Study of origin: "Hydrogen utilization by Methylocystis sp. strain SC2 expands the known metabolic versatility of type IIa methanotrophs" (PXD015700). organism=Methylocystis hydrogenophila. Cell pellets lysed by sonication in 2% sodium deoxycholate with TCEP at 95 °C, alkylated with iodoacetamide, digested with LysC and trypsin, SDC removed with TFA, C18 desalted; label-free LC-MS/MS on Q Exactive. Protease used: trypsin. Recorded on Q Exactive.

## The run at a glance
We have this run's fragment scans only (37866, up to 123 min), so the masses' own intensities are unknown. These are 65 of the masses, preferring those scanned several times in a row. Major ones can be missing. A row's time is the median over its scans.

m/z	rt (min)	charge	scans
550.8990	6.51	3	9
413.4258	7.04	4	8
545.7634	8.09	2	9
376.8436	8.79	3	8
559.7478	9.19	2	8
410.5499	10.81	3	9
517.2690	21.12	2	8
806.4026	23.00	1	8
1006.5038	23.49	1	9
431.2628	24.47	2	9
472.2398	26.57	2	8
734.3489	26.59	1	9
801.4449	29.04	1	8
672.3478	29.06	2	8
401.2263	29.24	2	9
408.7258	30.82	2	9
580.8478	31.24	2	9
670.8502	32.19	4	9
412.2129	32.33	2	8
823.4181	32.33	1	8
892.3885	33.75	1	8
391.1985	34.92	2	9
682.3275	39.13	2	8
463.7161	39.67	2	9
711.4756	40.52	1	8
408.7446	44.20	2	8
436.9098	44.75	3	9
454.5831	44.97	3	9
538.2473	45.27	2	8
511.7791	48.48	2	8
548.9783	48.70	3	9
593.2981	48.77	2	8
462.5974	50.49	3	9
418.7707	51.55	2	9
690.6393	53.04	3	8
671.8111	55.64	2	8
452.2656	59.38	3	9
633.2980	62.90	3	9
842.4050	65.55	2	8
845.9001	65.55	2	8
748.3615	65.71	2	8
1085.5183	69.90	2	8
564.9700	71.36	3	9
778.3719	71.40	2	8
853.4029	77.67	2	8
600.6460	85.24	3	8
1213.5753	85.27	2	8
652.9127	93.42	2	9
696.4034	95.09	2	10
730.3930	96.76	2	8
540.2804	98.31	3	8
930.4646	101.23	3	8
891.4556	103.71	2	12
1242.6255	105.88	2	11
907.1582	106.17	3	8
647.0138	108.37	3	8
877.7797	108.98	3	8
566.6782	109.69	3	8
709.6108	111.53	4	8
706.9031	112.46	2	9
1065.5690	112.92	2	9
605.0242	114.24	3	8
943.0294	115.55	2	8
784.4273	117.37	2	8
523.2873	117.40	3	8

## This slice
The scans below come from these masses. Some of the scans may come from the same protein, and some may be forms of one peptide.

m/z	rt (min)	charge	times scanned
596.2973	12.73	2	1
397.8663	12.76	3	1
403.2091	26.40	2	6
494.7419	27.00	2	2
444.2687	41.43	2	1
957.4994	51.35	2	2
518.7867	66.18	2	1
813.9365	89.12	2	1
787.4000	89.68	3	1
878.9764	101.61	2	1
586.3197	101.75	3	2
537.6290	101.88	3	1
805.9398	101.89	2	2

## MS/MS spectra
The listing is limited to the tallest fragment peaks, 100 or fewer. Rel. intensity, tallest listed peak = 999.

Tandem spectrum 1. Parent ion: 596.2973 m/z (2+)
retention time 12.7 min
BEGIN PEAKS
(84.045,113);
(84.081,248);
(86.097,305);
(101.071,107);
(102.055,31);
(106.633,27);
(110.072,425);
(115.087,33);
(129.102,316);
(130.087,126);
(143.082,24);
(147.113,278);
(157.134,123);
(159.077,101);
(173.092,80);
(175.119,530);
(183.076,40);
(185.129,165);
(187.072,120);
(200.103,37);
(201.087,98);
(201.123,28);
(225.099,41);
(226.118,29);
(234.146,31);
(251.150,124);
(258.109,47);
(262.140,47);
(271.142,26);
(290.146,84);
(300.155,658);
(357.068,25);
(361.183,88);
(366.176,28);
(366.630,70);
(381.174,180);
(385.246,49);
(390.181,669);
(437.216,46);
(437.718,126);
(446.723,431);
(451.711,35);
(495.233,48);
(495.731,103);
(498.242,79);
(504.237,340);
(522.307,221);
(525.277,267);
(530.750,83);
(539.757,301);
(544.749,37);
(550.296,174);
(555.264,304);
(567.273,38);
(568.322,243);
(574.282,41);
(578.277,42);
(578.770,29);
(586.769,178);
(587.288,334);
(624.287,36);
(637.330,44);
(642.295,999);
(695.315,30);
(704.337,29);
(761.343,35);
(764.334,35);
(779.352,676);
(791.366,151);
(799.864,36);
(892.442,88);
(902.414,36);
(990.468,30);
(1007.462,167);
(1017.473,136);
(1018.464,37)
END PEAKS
Possible sequences:
  LADLHSGHADR | 99%
Ions assigned:
175.119 → y1+
290.146 → y2+
361.183 → y3+
498.242 → y4+
555.264 → y5+
642.295 → y6+
779.352 → y7+
390.181 → y7++
892.442 → y8+
446.723 → y8++
1007.462 → y9+
504.237 → y9++
539.757 → y10++
185.129 → b2+
300.155 → b3+
550.296 → b5+
637.330 → b6+
1017.473 → b10+
624.287 → y6-H2O+
761.343 → y7-H2O+
381.174 → y7-H2O++
437.718 → y8-H2O++
495.233 → y9-H2O++
530.750 → y10-H2O++
157.134 → a2+
522.307 → a5+
587.288 → precursor-H2O++
159.077 → int(AD-CO)
187.072 → int(AD)
225.099 → int(HS)
251.150 → int(LH)
366.176 → int(DLH)
437.216 → int(ADLH)
86.097 → Imm-L/I
110.072 → Imm-H

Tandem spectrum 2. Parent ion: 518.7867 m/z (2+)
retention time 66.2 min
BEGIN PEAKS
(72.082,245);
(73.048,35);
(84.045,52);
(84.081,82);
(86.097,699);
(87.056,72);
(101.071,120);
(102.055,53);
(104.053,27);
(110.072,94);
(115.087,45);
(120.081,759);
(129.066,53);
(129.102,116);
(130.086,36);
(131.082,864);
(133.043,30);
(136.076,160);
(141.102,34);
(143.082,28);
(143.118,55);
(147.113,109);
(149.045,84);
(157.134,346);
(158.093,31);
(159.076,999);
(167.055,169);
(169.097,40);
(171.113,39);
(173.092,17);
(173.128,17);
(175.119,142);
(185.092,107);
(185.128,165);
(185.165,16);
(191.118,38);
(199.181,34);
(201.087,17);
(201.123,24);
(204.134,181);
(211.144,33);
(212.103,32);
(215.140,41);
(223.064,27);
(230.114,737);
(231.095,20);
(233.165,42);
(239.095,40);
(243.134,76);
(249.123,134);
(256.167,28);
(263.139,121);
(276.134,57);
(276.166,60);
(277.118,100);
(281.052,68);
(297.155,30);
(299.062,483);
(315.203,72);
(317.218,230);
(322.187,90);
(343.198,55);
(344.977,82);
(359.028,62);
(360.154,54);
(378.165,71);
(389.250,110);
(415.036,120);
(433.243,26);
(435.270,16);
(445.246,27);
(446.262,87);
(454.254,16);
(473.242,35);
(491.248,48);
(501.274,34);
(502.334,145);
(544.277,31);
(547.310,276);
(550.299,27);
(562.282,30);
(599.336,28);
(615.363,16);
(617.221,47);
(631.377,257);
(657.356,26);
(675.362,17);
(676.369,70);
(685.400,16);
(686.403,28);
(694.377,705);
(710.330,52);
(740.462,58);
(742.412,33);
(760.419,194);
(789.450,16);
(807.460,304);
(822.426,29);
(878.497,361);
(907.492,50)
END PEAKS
Possible sequences:
  SAALFTELGK | 99%
Ions assigned:
147.113 → y1+
204.134 → y2+
317.218 → y3+
446.262 → y4+
547.310 → y5+
694.377 → y6+
807.460 → y7+
878.497 → y8+
159.076 → b2+
230.114 → b3+
343.198 → b4+
129.102 → y1-H2O+
130.086 → y1-NH3+
676.369 → y6-H2O+
789.450 → y7-H2O+
212.103 → b3-H2O+
131.082 → a2+
315.203 → a4+
115.087 → int(AA-CO)
143.082 → int(AA)
143.118 → int(LG-CO)
157.134 → int(AL-CO)
171.113 → int(LG)
185.128 → int(AL)
215.140 → int(EL-CO)
243.134 → int(EL)
249.123 → int(FT)
256.167 → int(AAL)
360.154 → int(FTE-H2O)
378.165 → int(FTE)
433.243 → int(ALFT)
491.248 → int(LFTE)
84.045 → Imm-E-H2O
84.081 → Imm-K-NH3
86.097 → Imm-L/I
102.055 → Imm-E
120.081 → Imm-F

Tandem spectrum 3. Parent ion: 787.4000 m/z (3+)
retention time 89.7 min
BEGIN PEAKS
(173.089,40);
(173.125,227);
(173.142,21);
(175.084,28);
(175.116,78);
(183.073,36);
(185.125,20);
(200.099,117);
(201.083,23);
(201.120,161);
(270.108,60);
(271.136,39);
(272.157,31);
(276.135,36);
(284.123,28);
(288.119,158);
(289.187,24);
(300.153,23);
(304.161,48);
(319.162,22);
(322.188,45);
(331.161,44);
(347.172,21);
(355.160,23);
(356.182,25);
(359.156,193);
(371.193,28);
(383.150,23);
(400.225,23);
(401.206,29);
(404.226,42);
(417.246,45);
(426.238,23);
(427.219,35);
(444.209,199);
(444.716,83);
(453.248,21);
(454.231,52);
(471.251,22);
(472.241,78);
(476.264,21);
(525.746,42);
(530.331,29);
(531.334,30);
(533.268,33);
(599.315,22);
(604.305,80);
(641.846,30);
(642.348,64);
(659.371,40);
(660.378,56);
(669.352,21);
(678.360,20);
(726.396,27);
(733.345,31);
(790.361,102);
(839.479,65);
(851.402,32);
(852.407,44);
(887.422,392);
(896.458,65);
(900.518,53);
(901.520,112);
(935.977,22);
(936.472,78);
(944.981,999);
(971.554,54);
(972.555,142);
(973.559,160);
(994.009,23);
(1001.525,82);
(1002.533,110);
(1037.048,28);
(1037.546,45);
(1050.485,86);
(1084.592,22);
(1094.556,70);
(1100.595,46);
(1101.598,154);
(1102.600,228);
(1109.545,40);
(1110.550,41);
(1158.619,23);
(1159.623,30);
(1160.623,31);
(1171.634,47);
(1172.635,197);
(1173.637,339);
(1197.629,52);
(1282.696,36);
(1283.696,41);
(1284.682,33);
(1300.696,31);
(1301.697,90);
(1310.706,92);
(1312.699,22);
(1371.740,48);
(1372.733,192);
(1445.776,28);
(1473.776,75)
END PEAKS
Possible sequences:
  ATDALPPLRDFIYPGEAEASAR | 99%
Ions assigned:
175.116 → y1+
404.226 → y4+
533.268 → y5+
604.305 → y6+
733.345 → y7+
790.361 → y8+
887.422 → y9+
444.209 → y9++
1050.485 → y10+
525.746 → y10++
896.458 → y16++
944.981 → y17++
1001.525 → y18++
1037.048 → y19++
1094.556 → y20++
173.089 → b2+
288.119 → b3+
359.156 → b4+
472.241 → b5+
1197.629 → b11+
599.315 → b11++
1310.706 → b12+
1473.776 → b13+
935.977 → y17-H2O++
936.472 → y17-NH3++
270.108 → b3-H2O+
454.231 → b5-H2O+
331.161 → a4+
1445.776 → a13+
284.123 → int(PGE)
300.153 → int(DAL)
355.160 → int(PGEA)
401.206 → int(TDAL)
726.396 → int(PPLRDF)
1037.546 → y19++ 13C

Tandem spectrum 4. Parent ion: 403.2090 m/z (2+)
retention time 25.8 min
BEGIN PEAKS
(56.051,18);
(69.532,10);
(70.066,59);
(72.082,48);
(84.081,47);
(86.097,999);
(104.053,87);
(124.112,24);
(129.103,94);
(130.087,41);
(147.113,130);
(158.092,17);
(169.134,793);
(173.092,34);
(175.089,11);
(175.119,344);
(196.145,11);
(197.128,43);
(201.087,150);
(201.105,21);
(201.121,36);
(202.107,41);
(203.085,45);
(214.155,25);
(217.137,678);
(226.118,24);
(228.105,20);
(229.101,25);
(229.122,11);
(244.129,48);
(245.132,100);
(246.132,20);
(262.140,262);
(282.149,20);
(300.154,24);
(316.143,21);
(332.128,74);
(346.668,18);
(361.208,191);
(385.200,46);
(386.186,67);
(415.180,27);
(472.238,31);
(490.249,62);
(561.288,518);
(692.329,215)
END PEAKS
Possible sequences: no reliable match

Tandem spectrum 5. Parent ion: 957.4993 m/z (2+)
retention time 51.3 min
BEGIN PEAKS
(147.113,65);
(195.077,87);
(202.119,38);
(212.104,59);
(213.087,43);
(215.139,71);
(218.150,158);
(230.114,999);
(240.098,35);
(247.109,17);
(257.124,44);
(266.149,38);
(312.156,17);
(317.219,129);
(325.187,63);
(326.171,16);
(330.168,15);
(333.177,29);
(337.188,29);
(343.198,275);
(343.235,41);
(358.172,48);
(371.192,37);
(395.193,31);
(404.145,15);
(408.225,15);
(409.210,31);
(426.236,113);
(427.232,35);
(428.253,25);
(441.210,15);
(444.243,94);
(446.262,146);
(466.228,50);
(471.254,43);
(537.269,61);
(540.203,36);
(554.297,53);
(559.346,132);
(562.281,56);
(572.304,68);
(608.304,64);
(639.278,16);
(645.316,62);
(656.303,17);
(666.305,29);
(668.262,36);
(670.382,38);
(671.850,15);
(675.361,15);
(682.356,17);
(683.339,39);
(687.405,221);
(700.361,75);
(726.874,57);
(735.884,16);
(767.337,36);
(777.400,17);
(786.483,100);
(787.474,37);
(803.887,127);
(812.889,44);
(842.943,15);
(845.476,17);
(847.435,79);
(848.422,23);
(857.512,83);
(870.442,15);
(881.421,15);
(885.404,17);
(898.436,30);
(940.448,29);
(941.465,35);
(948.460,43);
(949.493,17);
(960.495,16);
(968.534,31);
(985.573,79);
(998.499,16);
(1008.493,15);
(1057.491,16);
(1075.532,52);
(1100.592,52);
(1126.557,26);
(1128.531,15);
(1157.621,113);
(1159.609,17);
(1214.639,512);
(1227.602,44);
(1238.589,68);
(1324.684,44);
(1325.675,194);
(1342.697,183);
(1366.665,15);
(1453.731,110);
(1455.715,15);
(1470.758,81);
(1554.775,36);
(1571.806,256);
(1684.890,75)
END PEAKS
Possible sequences: no peptide assigned

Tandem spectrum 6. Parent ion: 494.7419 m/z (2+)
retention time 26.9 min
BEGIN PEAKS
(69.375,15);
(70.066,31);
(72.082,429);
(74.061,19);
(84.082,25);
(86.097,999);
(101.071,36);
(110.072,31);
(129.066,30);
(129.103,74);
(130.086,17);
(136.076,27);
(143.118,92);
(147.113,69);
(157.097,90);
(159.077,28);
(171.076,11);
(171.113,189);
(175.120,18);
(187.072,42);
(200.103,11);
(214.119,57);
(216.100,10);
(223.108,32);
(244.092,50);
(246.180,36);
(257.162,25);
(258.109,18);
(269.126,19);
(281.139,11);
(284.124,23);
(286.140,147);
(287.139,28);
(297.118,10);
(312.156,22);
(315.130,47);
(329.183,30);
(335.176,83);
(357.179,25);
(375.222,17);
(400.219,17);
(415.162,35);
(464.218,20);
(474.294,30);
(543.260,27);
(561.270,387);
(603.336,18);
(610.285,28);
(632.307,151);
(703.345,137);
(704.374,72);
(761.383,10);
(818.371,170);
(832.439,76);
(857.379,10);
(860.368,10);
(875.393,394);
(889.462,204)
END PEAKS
Possible sequences: unidentified
Seems to contain ions of: VGGATEVEVK/2 at m/z 494.77, with y1+ 147.113, b2+ 157.097, b3+ 214.119, y2+ 246.180, y3+ 375.222, y4+ 474.294, y5+ 603.336, y8+ 832.439, y9+ 889.462

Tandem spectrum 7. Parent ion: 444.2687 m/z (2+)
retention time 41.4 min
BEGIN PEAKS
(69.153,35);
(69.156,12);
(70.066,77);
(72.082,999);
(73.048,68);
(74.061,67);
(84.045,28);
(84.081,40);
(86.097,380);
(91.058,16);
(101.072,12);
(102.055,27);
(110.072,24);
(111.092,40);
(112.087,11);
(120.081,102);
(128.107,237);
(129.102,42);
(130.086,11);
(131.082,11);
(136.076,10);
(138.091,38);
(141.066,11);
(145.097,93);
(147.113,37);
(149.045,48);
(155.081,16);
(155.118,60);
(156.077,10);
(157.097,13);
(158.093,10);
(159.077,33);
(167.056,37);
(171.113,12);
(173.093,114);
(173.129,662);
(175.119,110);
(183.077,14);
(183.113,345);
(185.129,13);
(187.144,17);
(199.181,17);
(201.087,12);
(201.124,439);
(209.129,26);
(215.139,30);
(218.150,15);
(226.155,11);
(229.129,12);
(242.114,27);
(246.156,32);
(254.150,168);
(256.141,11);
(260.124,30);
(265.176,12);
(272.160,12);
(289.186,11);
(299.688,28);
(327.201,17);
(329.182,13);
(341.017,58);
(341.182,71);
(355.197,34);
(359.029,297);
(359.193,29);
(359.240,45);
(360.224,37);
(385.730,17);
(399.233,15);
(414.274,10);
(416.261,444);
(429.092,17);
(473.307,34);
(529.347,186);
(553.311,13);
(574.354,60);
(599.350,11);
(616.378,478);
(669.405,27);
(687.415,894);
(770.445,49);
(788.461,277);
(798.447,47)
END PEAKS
Possible sequences:
  LSASIGLAR | 50%
  LSASLGLAR | 50%
Ions assigned under the best match:
175.119 → y1+
246.156 → y2+
359.240 → y3+
416.261 → y4+
529.347 → y5+
265.176 → y5++
616.378 → y6+
687.415 → y7+
201.124 → b2+
272.160 → b3+
359.193 → b4+
158.093 → y1-NH3+
229.129 → y2-NH3+
399.233 → y4-NH3+
599.350 → y6-NH3+
299.688 → y6-H2O++
669.405 → y7-H2O+
183.113 → b2-H2O+
254.150 → b3-H2O+
341.182 → b4-H2O+
173.129 → a2+
131.082 → int(SA-CO)
141.066 → int(SA-H2O)
159.077 → int(SA)
171.113 → int(IG)
185.129 → int(LA)
329.182 → int(ASIG)
86.097 → Imm-L/I
112.087 → Imm-R-NH3

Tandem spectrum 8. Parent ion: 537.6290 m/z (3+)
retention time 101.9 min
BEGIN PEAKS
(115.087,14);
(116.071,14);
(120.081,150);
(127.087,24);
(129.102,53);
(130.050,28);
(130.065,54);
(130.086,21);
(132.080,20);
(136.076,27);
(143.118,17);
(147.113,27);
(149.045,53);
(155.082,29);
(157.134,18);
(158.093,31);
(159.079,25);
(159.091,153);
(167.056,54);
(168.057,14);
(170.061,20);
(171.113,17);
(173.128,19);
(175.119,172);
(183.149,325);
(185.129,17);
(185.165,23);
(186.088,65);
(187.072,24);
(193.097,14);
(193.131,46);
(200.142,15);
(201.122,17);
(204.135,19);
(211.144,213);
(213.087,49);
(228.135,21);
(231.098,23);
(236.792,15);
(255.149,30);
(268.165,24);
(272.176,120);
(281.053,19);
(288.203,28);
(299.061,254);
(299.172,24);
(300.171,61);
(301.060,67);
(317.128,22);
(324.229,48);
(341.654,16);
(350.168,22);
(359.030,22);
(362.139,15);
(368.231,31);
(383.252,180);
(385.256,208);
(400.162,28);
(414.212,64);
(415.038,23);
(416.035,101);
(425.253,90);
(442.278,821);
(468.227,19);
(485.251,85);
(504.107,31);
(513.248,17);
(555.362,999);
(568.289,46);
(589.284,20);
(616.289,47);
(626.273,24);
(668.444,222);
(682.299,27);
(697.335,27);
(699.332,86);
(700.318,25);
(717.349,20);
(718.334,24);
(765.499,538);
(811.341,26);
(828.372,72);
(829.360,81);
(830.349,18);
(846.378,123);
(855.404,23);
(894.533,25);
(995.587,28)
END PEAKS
Possible sequences:
  WLNAMTEPLLGPIR | 99%
Ions assigned:
175.119 → y1+
288.203 → y2+
385.256 → y3+
193.131 → y3++
442.278 → y4+
555.362 → y5+
668.444 → y6+
765.499 → y7+
383.252 → y7++
894.533 → y8+
995.587 → y9+
300.171 → b2+
414.212 → b3+
485.251 → b4+
616.289 → b5+
846.378 → b7+
158.093 → y1-NH3+
368.231 → y3-NH3+
425.253 → y4-NH3+
468.227 → b4-NH3+
699.332 → b6-H2O+
700.318 → b6-NH3+
828.372 → b7-H2O+
829.360 → b7-NH3+
272.176 → a2+
127.087 → int(GP-CO)
143.118 → int(LG-CO)
155.082 → int(GP)
171.113 → int(LG)
183.149 → int(PL-CO)
186.088 → int(NA)
211.144 → int(PL)
213.087 → int(TE-H2O)
228.135 → int(LN)
231.098 → int(TE)
268.165 → int(LGP)
299.172 → int(LNA)
317.128 → int(NAM)
324.229 → int(PLL)
362.139 → int(MTE)
159.091 → Imm-W

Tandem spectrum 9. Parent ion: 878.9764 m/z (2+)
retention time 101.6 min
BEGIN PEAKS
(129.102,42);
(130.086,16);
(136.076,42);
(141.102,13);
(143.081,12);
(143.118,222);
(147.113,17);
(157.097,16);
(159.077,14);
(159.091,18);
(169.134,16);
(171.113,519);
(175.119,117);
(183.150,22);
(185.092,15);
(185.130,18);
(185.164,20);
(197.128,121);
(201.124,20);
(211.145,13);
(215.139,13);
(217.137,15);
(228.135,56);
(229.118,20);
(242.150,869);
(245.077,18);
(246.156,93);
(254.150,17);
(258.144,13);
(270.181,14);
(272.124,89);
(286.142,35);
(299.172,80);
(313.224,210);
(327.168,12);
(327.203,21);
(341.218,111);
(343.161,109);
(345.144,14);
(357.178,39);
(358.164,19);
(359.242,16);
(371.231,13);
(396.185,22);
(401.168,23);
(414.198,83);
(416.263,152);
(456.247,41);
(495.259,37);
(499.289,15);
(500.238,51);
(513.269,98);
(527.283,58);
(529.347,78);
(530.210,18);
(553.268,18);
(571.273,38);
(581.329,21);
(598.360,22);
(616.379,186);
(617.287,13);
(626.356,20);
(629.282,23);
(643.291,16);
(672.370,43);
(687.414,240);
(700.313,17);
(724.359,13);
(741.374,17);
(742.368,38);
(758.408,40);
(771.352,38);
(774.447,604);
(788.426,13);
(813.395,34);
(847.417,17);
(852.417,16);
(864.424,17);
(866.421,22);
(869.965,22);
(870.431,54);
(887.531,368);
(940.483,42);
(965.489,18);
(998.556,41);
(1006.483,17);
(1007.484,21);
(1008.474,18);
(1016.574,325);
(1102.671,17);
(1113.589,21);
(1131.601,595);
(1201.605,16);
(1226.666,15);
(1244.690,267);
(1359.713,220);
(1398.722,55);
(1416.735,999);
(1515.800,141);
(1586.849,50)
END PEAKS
Possible sequences:
  VAAVGDLDELSASLGLAR | 95%
Ions assigned:
175.119 → y1+
246.156 → y2+
359.242 → y3+
416.263 → y4+
529.347 → y5+
616.379 → y6+
687.414 → y7+
774.447 → y8+
887.531 → y9+
1016.574 → y10+
1131.601 → y11+
1244.690 → y12+
1359.713 → y13+
1416.735 → y14+
1515.800 → y15+
758.408 → y15++
1586.849 → y16+
171.113 → b2+
242.150 → b3+
341.218 → b4+
513.269 → b6+
626.356 → b7+
741.374 → b8+
1398.722 → b15+
998.556 → y10-H2O+
1113.589 → y11-H2O+
1226.666 → y12-H2O+
495.259 → b6-H2O+
852.417 → b9-H2O+
965.489 → b10-H2O+
143.118 → a2+
313.224 → a4+
598.360 → a7+
869.965 → precursor-H2O++
129.102 → int(VG-CO)
143.081 → int(AA)
157.097 → int(VG)
159.077 → int(SA)
185.130 → int(LA)
201.124 → int(LS)
228.135 → int(AVG)
229.118 → int(DL)
245.077 → int(DE)
258.144 → int(SLG)
272.124 → int(VGD)
286.142 → int(GDL)
299.172 → int(AAVG)
343.161 → int(AVGD)
358.164 → int(LDE)
371.231 → int(SLGL)
401.168 → int(GDLD)

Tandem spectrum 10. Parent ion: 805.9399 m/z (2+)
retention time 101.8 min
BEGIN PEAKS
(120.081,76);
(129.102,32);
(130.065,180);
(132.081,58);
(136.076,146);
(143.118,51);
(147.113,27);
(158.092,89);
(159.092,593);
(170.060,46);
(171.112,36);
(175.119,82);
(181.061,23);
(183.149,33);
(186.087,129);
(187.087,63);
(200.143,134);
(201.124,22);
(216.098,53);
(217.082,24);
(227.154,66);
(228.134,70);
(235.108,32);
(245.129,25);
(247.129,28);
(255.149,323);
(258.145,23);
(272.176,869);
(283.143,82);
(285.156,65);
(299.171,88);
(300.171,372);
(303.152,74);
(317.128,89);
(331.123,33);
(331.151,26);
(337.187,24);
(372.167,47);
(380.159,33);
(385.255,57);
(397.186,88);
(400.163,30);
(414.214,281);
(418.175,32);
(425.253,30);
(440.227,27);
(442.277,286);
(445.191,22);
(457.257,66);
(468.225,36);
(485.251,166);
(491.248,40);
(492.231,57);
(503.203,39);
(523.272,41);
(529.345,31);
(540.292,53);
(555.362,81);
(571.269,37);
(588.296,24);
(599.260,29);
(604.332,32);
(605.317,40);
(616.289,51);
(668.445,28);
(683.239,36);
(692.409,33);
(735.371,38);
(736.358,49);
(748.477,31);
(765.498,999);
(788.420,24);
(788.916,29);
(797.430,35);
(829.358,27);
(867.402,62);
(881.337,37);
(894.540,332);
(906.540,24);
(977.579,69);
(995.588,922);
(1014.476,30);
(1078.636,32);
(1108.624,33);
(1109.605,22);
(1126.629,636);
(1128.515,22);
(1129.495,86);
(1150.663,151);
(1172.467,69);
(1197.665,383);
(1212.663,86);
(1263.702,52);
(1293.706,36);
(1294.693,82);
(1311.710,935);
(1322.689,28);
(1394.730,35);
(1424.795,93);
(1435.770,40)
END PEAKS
The same neutral mass as scan 8, at another charge and at about the same time. Shared peaks include scan 8's y1+, y3+, y4+, y5+, y6+, y7+, y8+ and y9+.
Possible sequences:
  WLNAMTEPLLGPIR | 98%
Ions assigned:
175.119 → y1+
385.255 → y3+
442.277 → y4+
555.362 → y5+
668.445 → y6+
765.498 → y7+
894.540 → y8+
995.588 → y9+
1126.629 → y10+
1197.665 → y11+
1311.710 → y12+
1424.795 → y13+
300.171 → b2+
414.214 → b3+
485.251 → b4+
616.289 → b5+
158.092 → y1-NH3+
425.253 → y4-NH3+
748.477 → y7-NH3+
977.579 → y9-H2O+
1108.624 → y10-H2O+
1109.605 → y10-NH3+
1293.706 → y12-H2O+
1294.693 → y12-NH3+
397.186 → b3-NH3+
468.225 → b4-NH3+
599.260 → b5-NH3+
829.358 → b7-NH3+
272.176 → a2+
457.257 → a4+
588.296 → a5+
797.430 → precursor-NH3++
143.118 → int(LG-CO)
171.112 → int(LG)
186.087 → int(NA)
228.134 → int(LN)
299.171 → int(LNA)
317.128 → int(NAM)
418.175 → int(NAMT)
159.092 → Imm-W
Apparently also in the isolation window: SQDEPFTLYGLIAR/2 at m/z 805.41, with b2+ 216.098, b3+ 331.123, y5+ 529.345, y6+ 692.409, y8+ 906.540, y10+ 1150.663, y12+ 1394.730

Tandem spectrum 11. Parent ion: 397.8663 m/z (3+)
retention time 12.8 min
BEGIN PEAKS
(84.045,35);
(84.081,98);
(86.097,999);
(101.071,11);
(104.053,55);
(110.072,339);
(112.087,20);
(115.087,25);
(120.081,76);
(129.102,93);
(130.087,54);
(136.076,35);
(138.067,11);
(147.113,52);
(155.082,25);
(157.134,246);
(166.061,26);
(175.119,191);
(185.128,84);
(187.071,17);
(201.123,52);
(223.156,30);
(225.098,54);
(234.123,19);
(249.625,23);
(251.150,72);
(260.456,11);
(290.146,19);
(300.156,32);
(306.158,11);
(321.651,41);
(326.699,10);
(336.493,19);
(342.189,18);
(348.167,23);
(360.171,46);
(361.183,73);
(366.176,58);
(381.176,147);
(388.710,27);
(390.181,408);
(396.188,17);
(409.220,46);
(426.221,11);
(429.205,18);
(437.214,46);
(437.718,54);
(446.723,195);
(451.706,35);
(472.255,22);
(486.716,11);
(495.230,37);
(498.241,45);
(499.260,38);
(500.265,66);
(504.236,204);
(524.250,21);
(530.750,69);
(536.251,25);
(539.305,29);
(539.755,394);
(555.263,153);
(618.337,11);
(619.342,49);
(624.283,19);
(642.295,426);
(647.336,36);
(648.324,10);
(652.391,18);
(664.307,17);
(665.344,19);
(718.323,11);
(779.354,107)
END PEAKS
The same neutral mass as scan 1, at another charge and at about the same time. Recurring here: scan 1's y4+, y5+, y6+, y7+, y7++, y8++, y9++ and y10++.
Possible sequences:
  LADLHSGHADR | 99%
Ions assigned:
175.119 → y1+
290.146 → y2+
361.183 → y3+
498.241 → y4+
249.625 → y4++
555.263 → y5+
642.295 → y6+
321.651 → y6++
779.354 → y7+
390.181 → y7++
446.723 → y8++
504.236 → y9++
336.493 → y9+++
539.755 → y10++
360.171 → y10+++
185.128 → b2+
300.156 → b3+
624.283 → y6-H2O+
381.176 → y7-H2O++
437.718 → y8-H2O++
495.230 → y9-H2O++
530.750 → y10-H2O++
157.134 → a2+
187.071 → int(AD)
223.156 → int(LH-CO)
225.098 → int(HS)
251.150 → int(LH)
366.176 → int(DLH)
437.214 → int(ADLH)
86.097 → Imm-L/I
110.072 → Imm-H
112.087 → Imm-R-NH3

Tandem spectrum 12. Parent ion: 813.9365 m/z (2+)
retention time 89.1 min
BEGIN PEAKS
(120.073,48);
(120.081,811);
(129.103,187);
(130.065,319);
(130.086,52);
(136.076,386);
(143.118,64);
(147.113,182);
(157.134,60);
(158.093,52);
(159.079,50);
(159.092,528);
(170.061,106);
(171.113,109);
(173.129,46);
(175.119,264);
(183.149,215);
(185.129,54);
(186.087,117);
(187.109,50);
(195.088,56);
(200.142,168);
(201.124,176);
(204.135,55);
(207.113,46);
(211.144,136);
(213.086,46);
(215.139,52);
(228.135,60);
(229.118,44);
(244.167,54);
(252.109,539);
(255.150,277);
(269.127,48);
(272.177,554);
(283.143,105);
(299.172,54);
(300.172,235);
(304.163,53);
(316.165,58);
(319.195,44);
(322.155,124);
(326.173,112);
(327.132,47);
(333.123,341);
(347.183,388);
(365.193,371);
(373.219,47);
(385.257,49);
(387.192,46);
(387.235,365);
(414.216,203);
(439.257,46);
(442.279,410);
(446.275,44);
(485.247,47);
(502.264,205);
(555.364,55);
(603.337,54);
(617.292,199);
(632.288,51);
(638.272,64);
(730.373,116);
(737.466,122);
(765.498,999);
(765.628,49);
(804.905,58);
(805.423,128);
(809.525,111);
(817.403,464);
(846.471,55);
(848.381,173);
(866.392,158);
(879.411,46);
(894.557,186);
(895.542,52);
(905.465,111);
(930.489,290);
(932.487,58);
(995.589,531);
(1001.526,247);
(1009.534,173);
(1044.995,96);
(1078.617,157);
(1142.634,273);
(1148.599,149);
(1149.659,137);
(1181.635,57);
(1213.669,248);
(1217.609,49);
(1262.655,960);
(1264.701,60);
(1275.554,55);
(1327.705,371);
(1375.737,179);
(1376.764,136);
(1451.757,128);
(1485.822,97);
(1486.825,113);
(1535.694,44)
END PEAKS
Relative to scan 10, the neutral mass is about 15.99 Da heavier. The peaks in common include that scan's b4+, y1+, y3+, y4+, y5+, y7+, y8+ and y9+. Shifted by that mass: scan 10's b5+ to 632.288, y10+ to 1142.634, y11+ to 1213.669, y12+ to 1327.705.
Possible sequences:
  WLNAM(ox)TEPLLGPIR | 99%
Ions assigned:
175.119 → y1+
385.257 → y3+
442.279 → y4+
555.364 → y5+
765.498 → y7+
894.557 → y8+
995.589 → y9+
1142.634 → y10+
1213.669 → y11+
1327.705 → y12+
300.172 → b2+
414.216 → b3+
485.247 → b4+
632.288 → b5+
158.093 → y1-NH3+
439.257 → y8-NH3++
1149.659 → y11-CH4SO+
272.177 → a2+
805.423 → precursor-NH3++
299.172 → int(LNA)
333.123 → int(NAM(ox))
159.092 → Imm-W

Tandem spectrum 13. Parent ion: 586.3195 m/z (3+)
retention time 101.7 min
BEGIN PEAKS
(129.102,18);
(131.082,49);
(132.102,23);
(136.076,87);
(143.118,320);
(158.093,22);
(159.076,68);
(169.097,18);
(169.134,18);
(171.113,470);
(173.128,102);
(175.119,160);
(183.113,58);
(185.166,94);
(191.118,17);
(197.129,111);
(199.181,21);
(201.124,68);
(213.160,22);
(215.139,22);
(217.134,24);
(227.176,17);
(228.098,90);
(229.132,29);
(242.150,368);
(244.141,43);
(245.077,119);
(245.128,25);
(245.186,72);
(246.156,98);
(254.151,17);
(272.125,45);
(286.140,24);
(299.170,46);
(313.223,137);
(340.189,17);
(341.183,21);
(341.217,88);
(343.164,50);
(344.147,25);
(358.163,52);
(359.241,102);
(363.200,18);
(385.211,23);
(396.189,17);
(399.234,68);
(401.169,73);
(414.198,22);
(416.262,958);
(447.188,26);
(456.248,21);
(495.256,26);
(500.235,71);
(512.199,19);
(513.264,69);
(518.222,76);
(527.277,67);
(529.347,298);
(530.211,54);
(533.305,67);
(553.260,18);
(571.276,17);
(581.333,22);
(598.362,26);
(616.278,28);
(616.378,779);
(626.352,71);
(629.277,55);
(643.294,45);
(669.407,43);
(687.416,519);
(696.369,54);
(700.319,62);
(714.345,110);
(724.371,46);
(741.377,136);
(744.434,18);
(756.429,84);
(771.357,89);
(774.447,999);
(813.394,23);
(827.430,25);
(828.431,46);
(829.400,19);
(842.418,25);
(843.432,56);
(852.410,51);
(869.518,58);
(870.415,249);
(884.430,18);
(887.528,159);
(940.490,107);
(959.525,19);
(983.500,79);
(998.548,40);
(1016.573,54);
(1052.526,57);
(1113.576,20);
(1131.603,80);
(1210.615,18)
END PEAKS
The same neutral mass as scan 9, in a different charge state and at about the same time. The peaks in common include scan 9's y4+, y5+, y6+, y7+, y8+, y9+, y10+ and y11+.
Possible sequences:
  VAAVGDLDELSASLGLAR | 95%
Ions assigned:
175.119 → y1+
246.156 → y2+
359.241 → y3+
416.262 → y4+
529.347 → y5+
616.378 → y6+
687.416 → y7+
774.447 → y8+
887.528 → y9+
1016.573 → y10+
1131.603 → y11+
171.113 → b2+
242.150 → b3+
341.217 → b4+
513.264 → b6+
626.352 → b7+
741.377 → b8+
870.415 → b9+
983.500 → b10+
158.093 → y1-NH3+
229.132 → y2-NH3+
399.234 → y4-NH3+
598.362 → y6-H2O+
669.407 → y7-H2O+
756.429 → y8-H2O+
869.518 → y9-H2O+
495.256 → b6-H2O+
852.410 → b9-H2O+
1052.526 → b11-H2O+
143.118 → a2+
313.223 → a4+
131.082 → int(SA-CO)
159.076 → int(SA)
173.128 → int(LS-CO)
183.113 → int(LS-H2O)
201.124 → int(LS)
245.077 → int(DE)
272.125 → int(VGD)
286.140 → int(GDL)
299.170 → int(AAVG)
343.164 → int(AVGD)
344.147 → int(DLD)
358.163 → int(LDE)
385.211 → int(VGDL)
401.169 → int(GDLD)

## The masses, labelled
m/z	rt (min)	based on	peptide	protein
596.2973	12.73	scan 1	LADLHSGHADR	Corrinoid adenosyltransferase (A0ABX6EMK1)
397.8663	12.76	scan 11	LADLHSGHADR	Corrinoid adenosyltransferase (A0ABX6EMK1)
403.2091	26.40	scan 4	unassigned	-
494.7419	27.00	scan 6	unassigned	-
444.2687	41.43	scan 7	LSASIGLAR (I or L uncertain)	Corrinoid adenosyltransferase (A0ABX6EMK1)
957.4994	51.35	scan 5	unassigned	-
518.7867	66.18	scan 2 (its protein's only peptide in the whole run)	SAALFTELGK	Isoquinoline 1-oxidoreductase subunit (A0ABX6EGS3) (rests on one peptide)
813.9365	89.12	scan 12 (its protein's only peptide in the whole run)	WLNAM(ox)TEPLLGPIR	YggT family protein (A0A3G8M5D8) (rests on one peptide)
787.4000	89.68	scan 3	ATDALPPLRDFIYPGEAEASAR	Corrinoid adenosyltransferase (A0ABX6EMK1)
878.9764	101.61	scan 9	VAAVGDLDELSASLGLAR	Corrinoid adenosyltransferase (A0ABX6EMK1)
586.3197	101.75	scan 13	VAAVGDLDELSASLGLAR	Corrinoid adenosyltransferase (A0ABX6EMK1)
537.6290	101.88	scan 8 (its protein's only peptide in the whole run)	WLNAMTEPLLGPIR	YggT family protein (A0A3G8M5D8) (rests on one peptide)
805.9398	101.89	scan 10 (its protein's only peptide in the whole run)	WLNAMTEPLLGPIR	YggT family protein (A0A3G8M5D8) (rests on one peptide)

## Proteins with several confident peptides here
- Scans 1, 3, 7, 9, 11 and 13: 4 peptides of Corrinoid adenosyltransferase (F7D13_09615, A0ABX6EMK1, Methylocystis rosea). These scans cover residues 28-45, 95-116 and 160-170 of its 174 residues.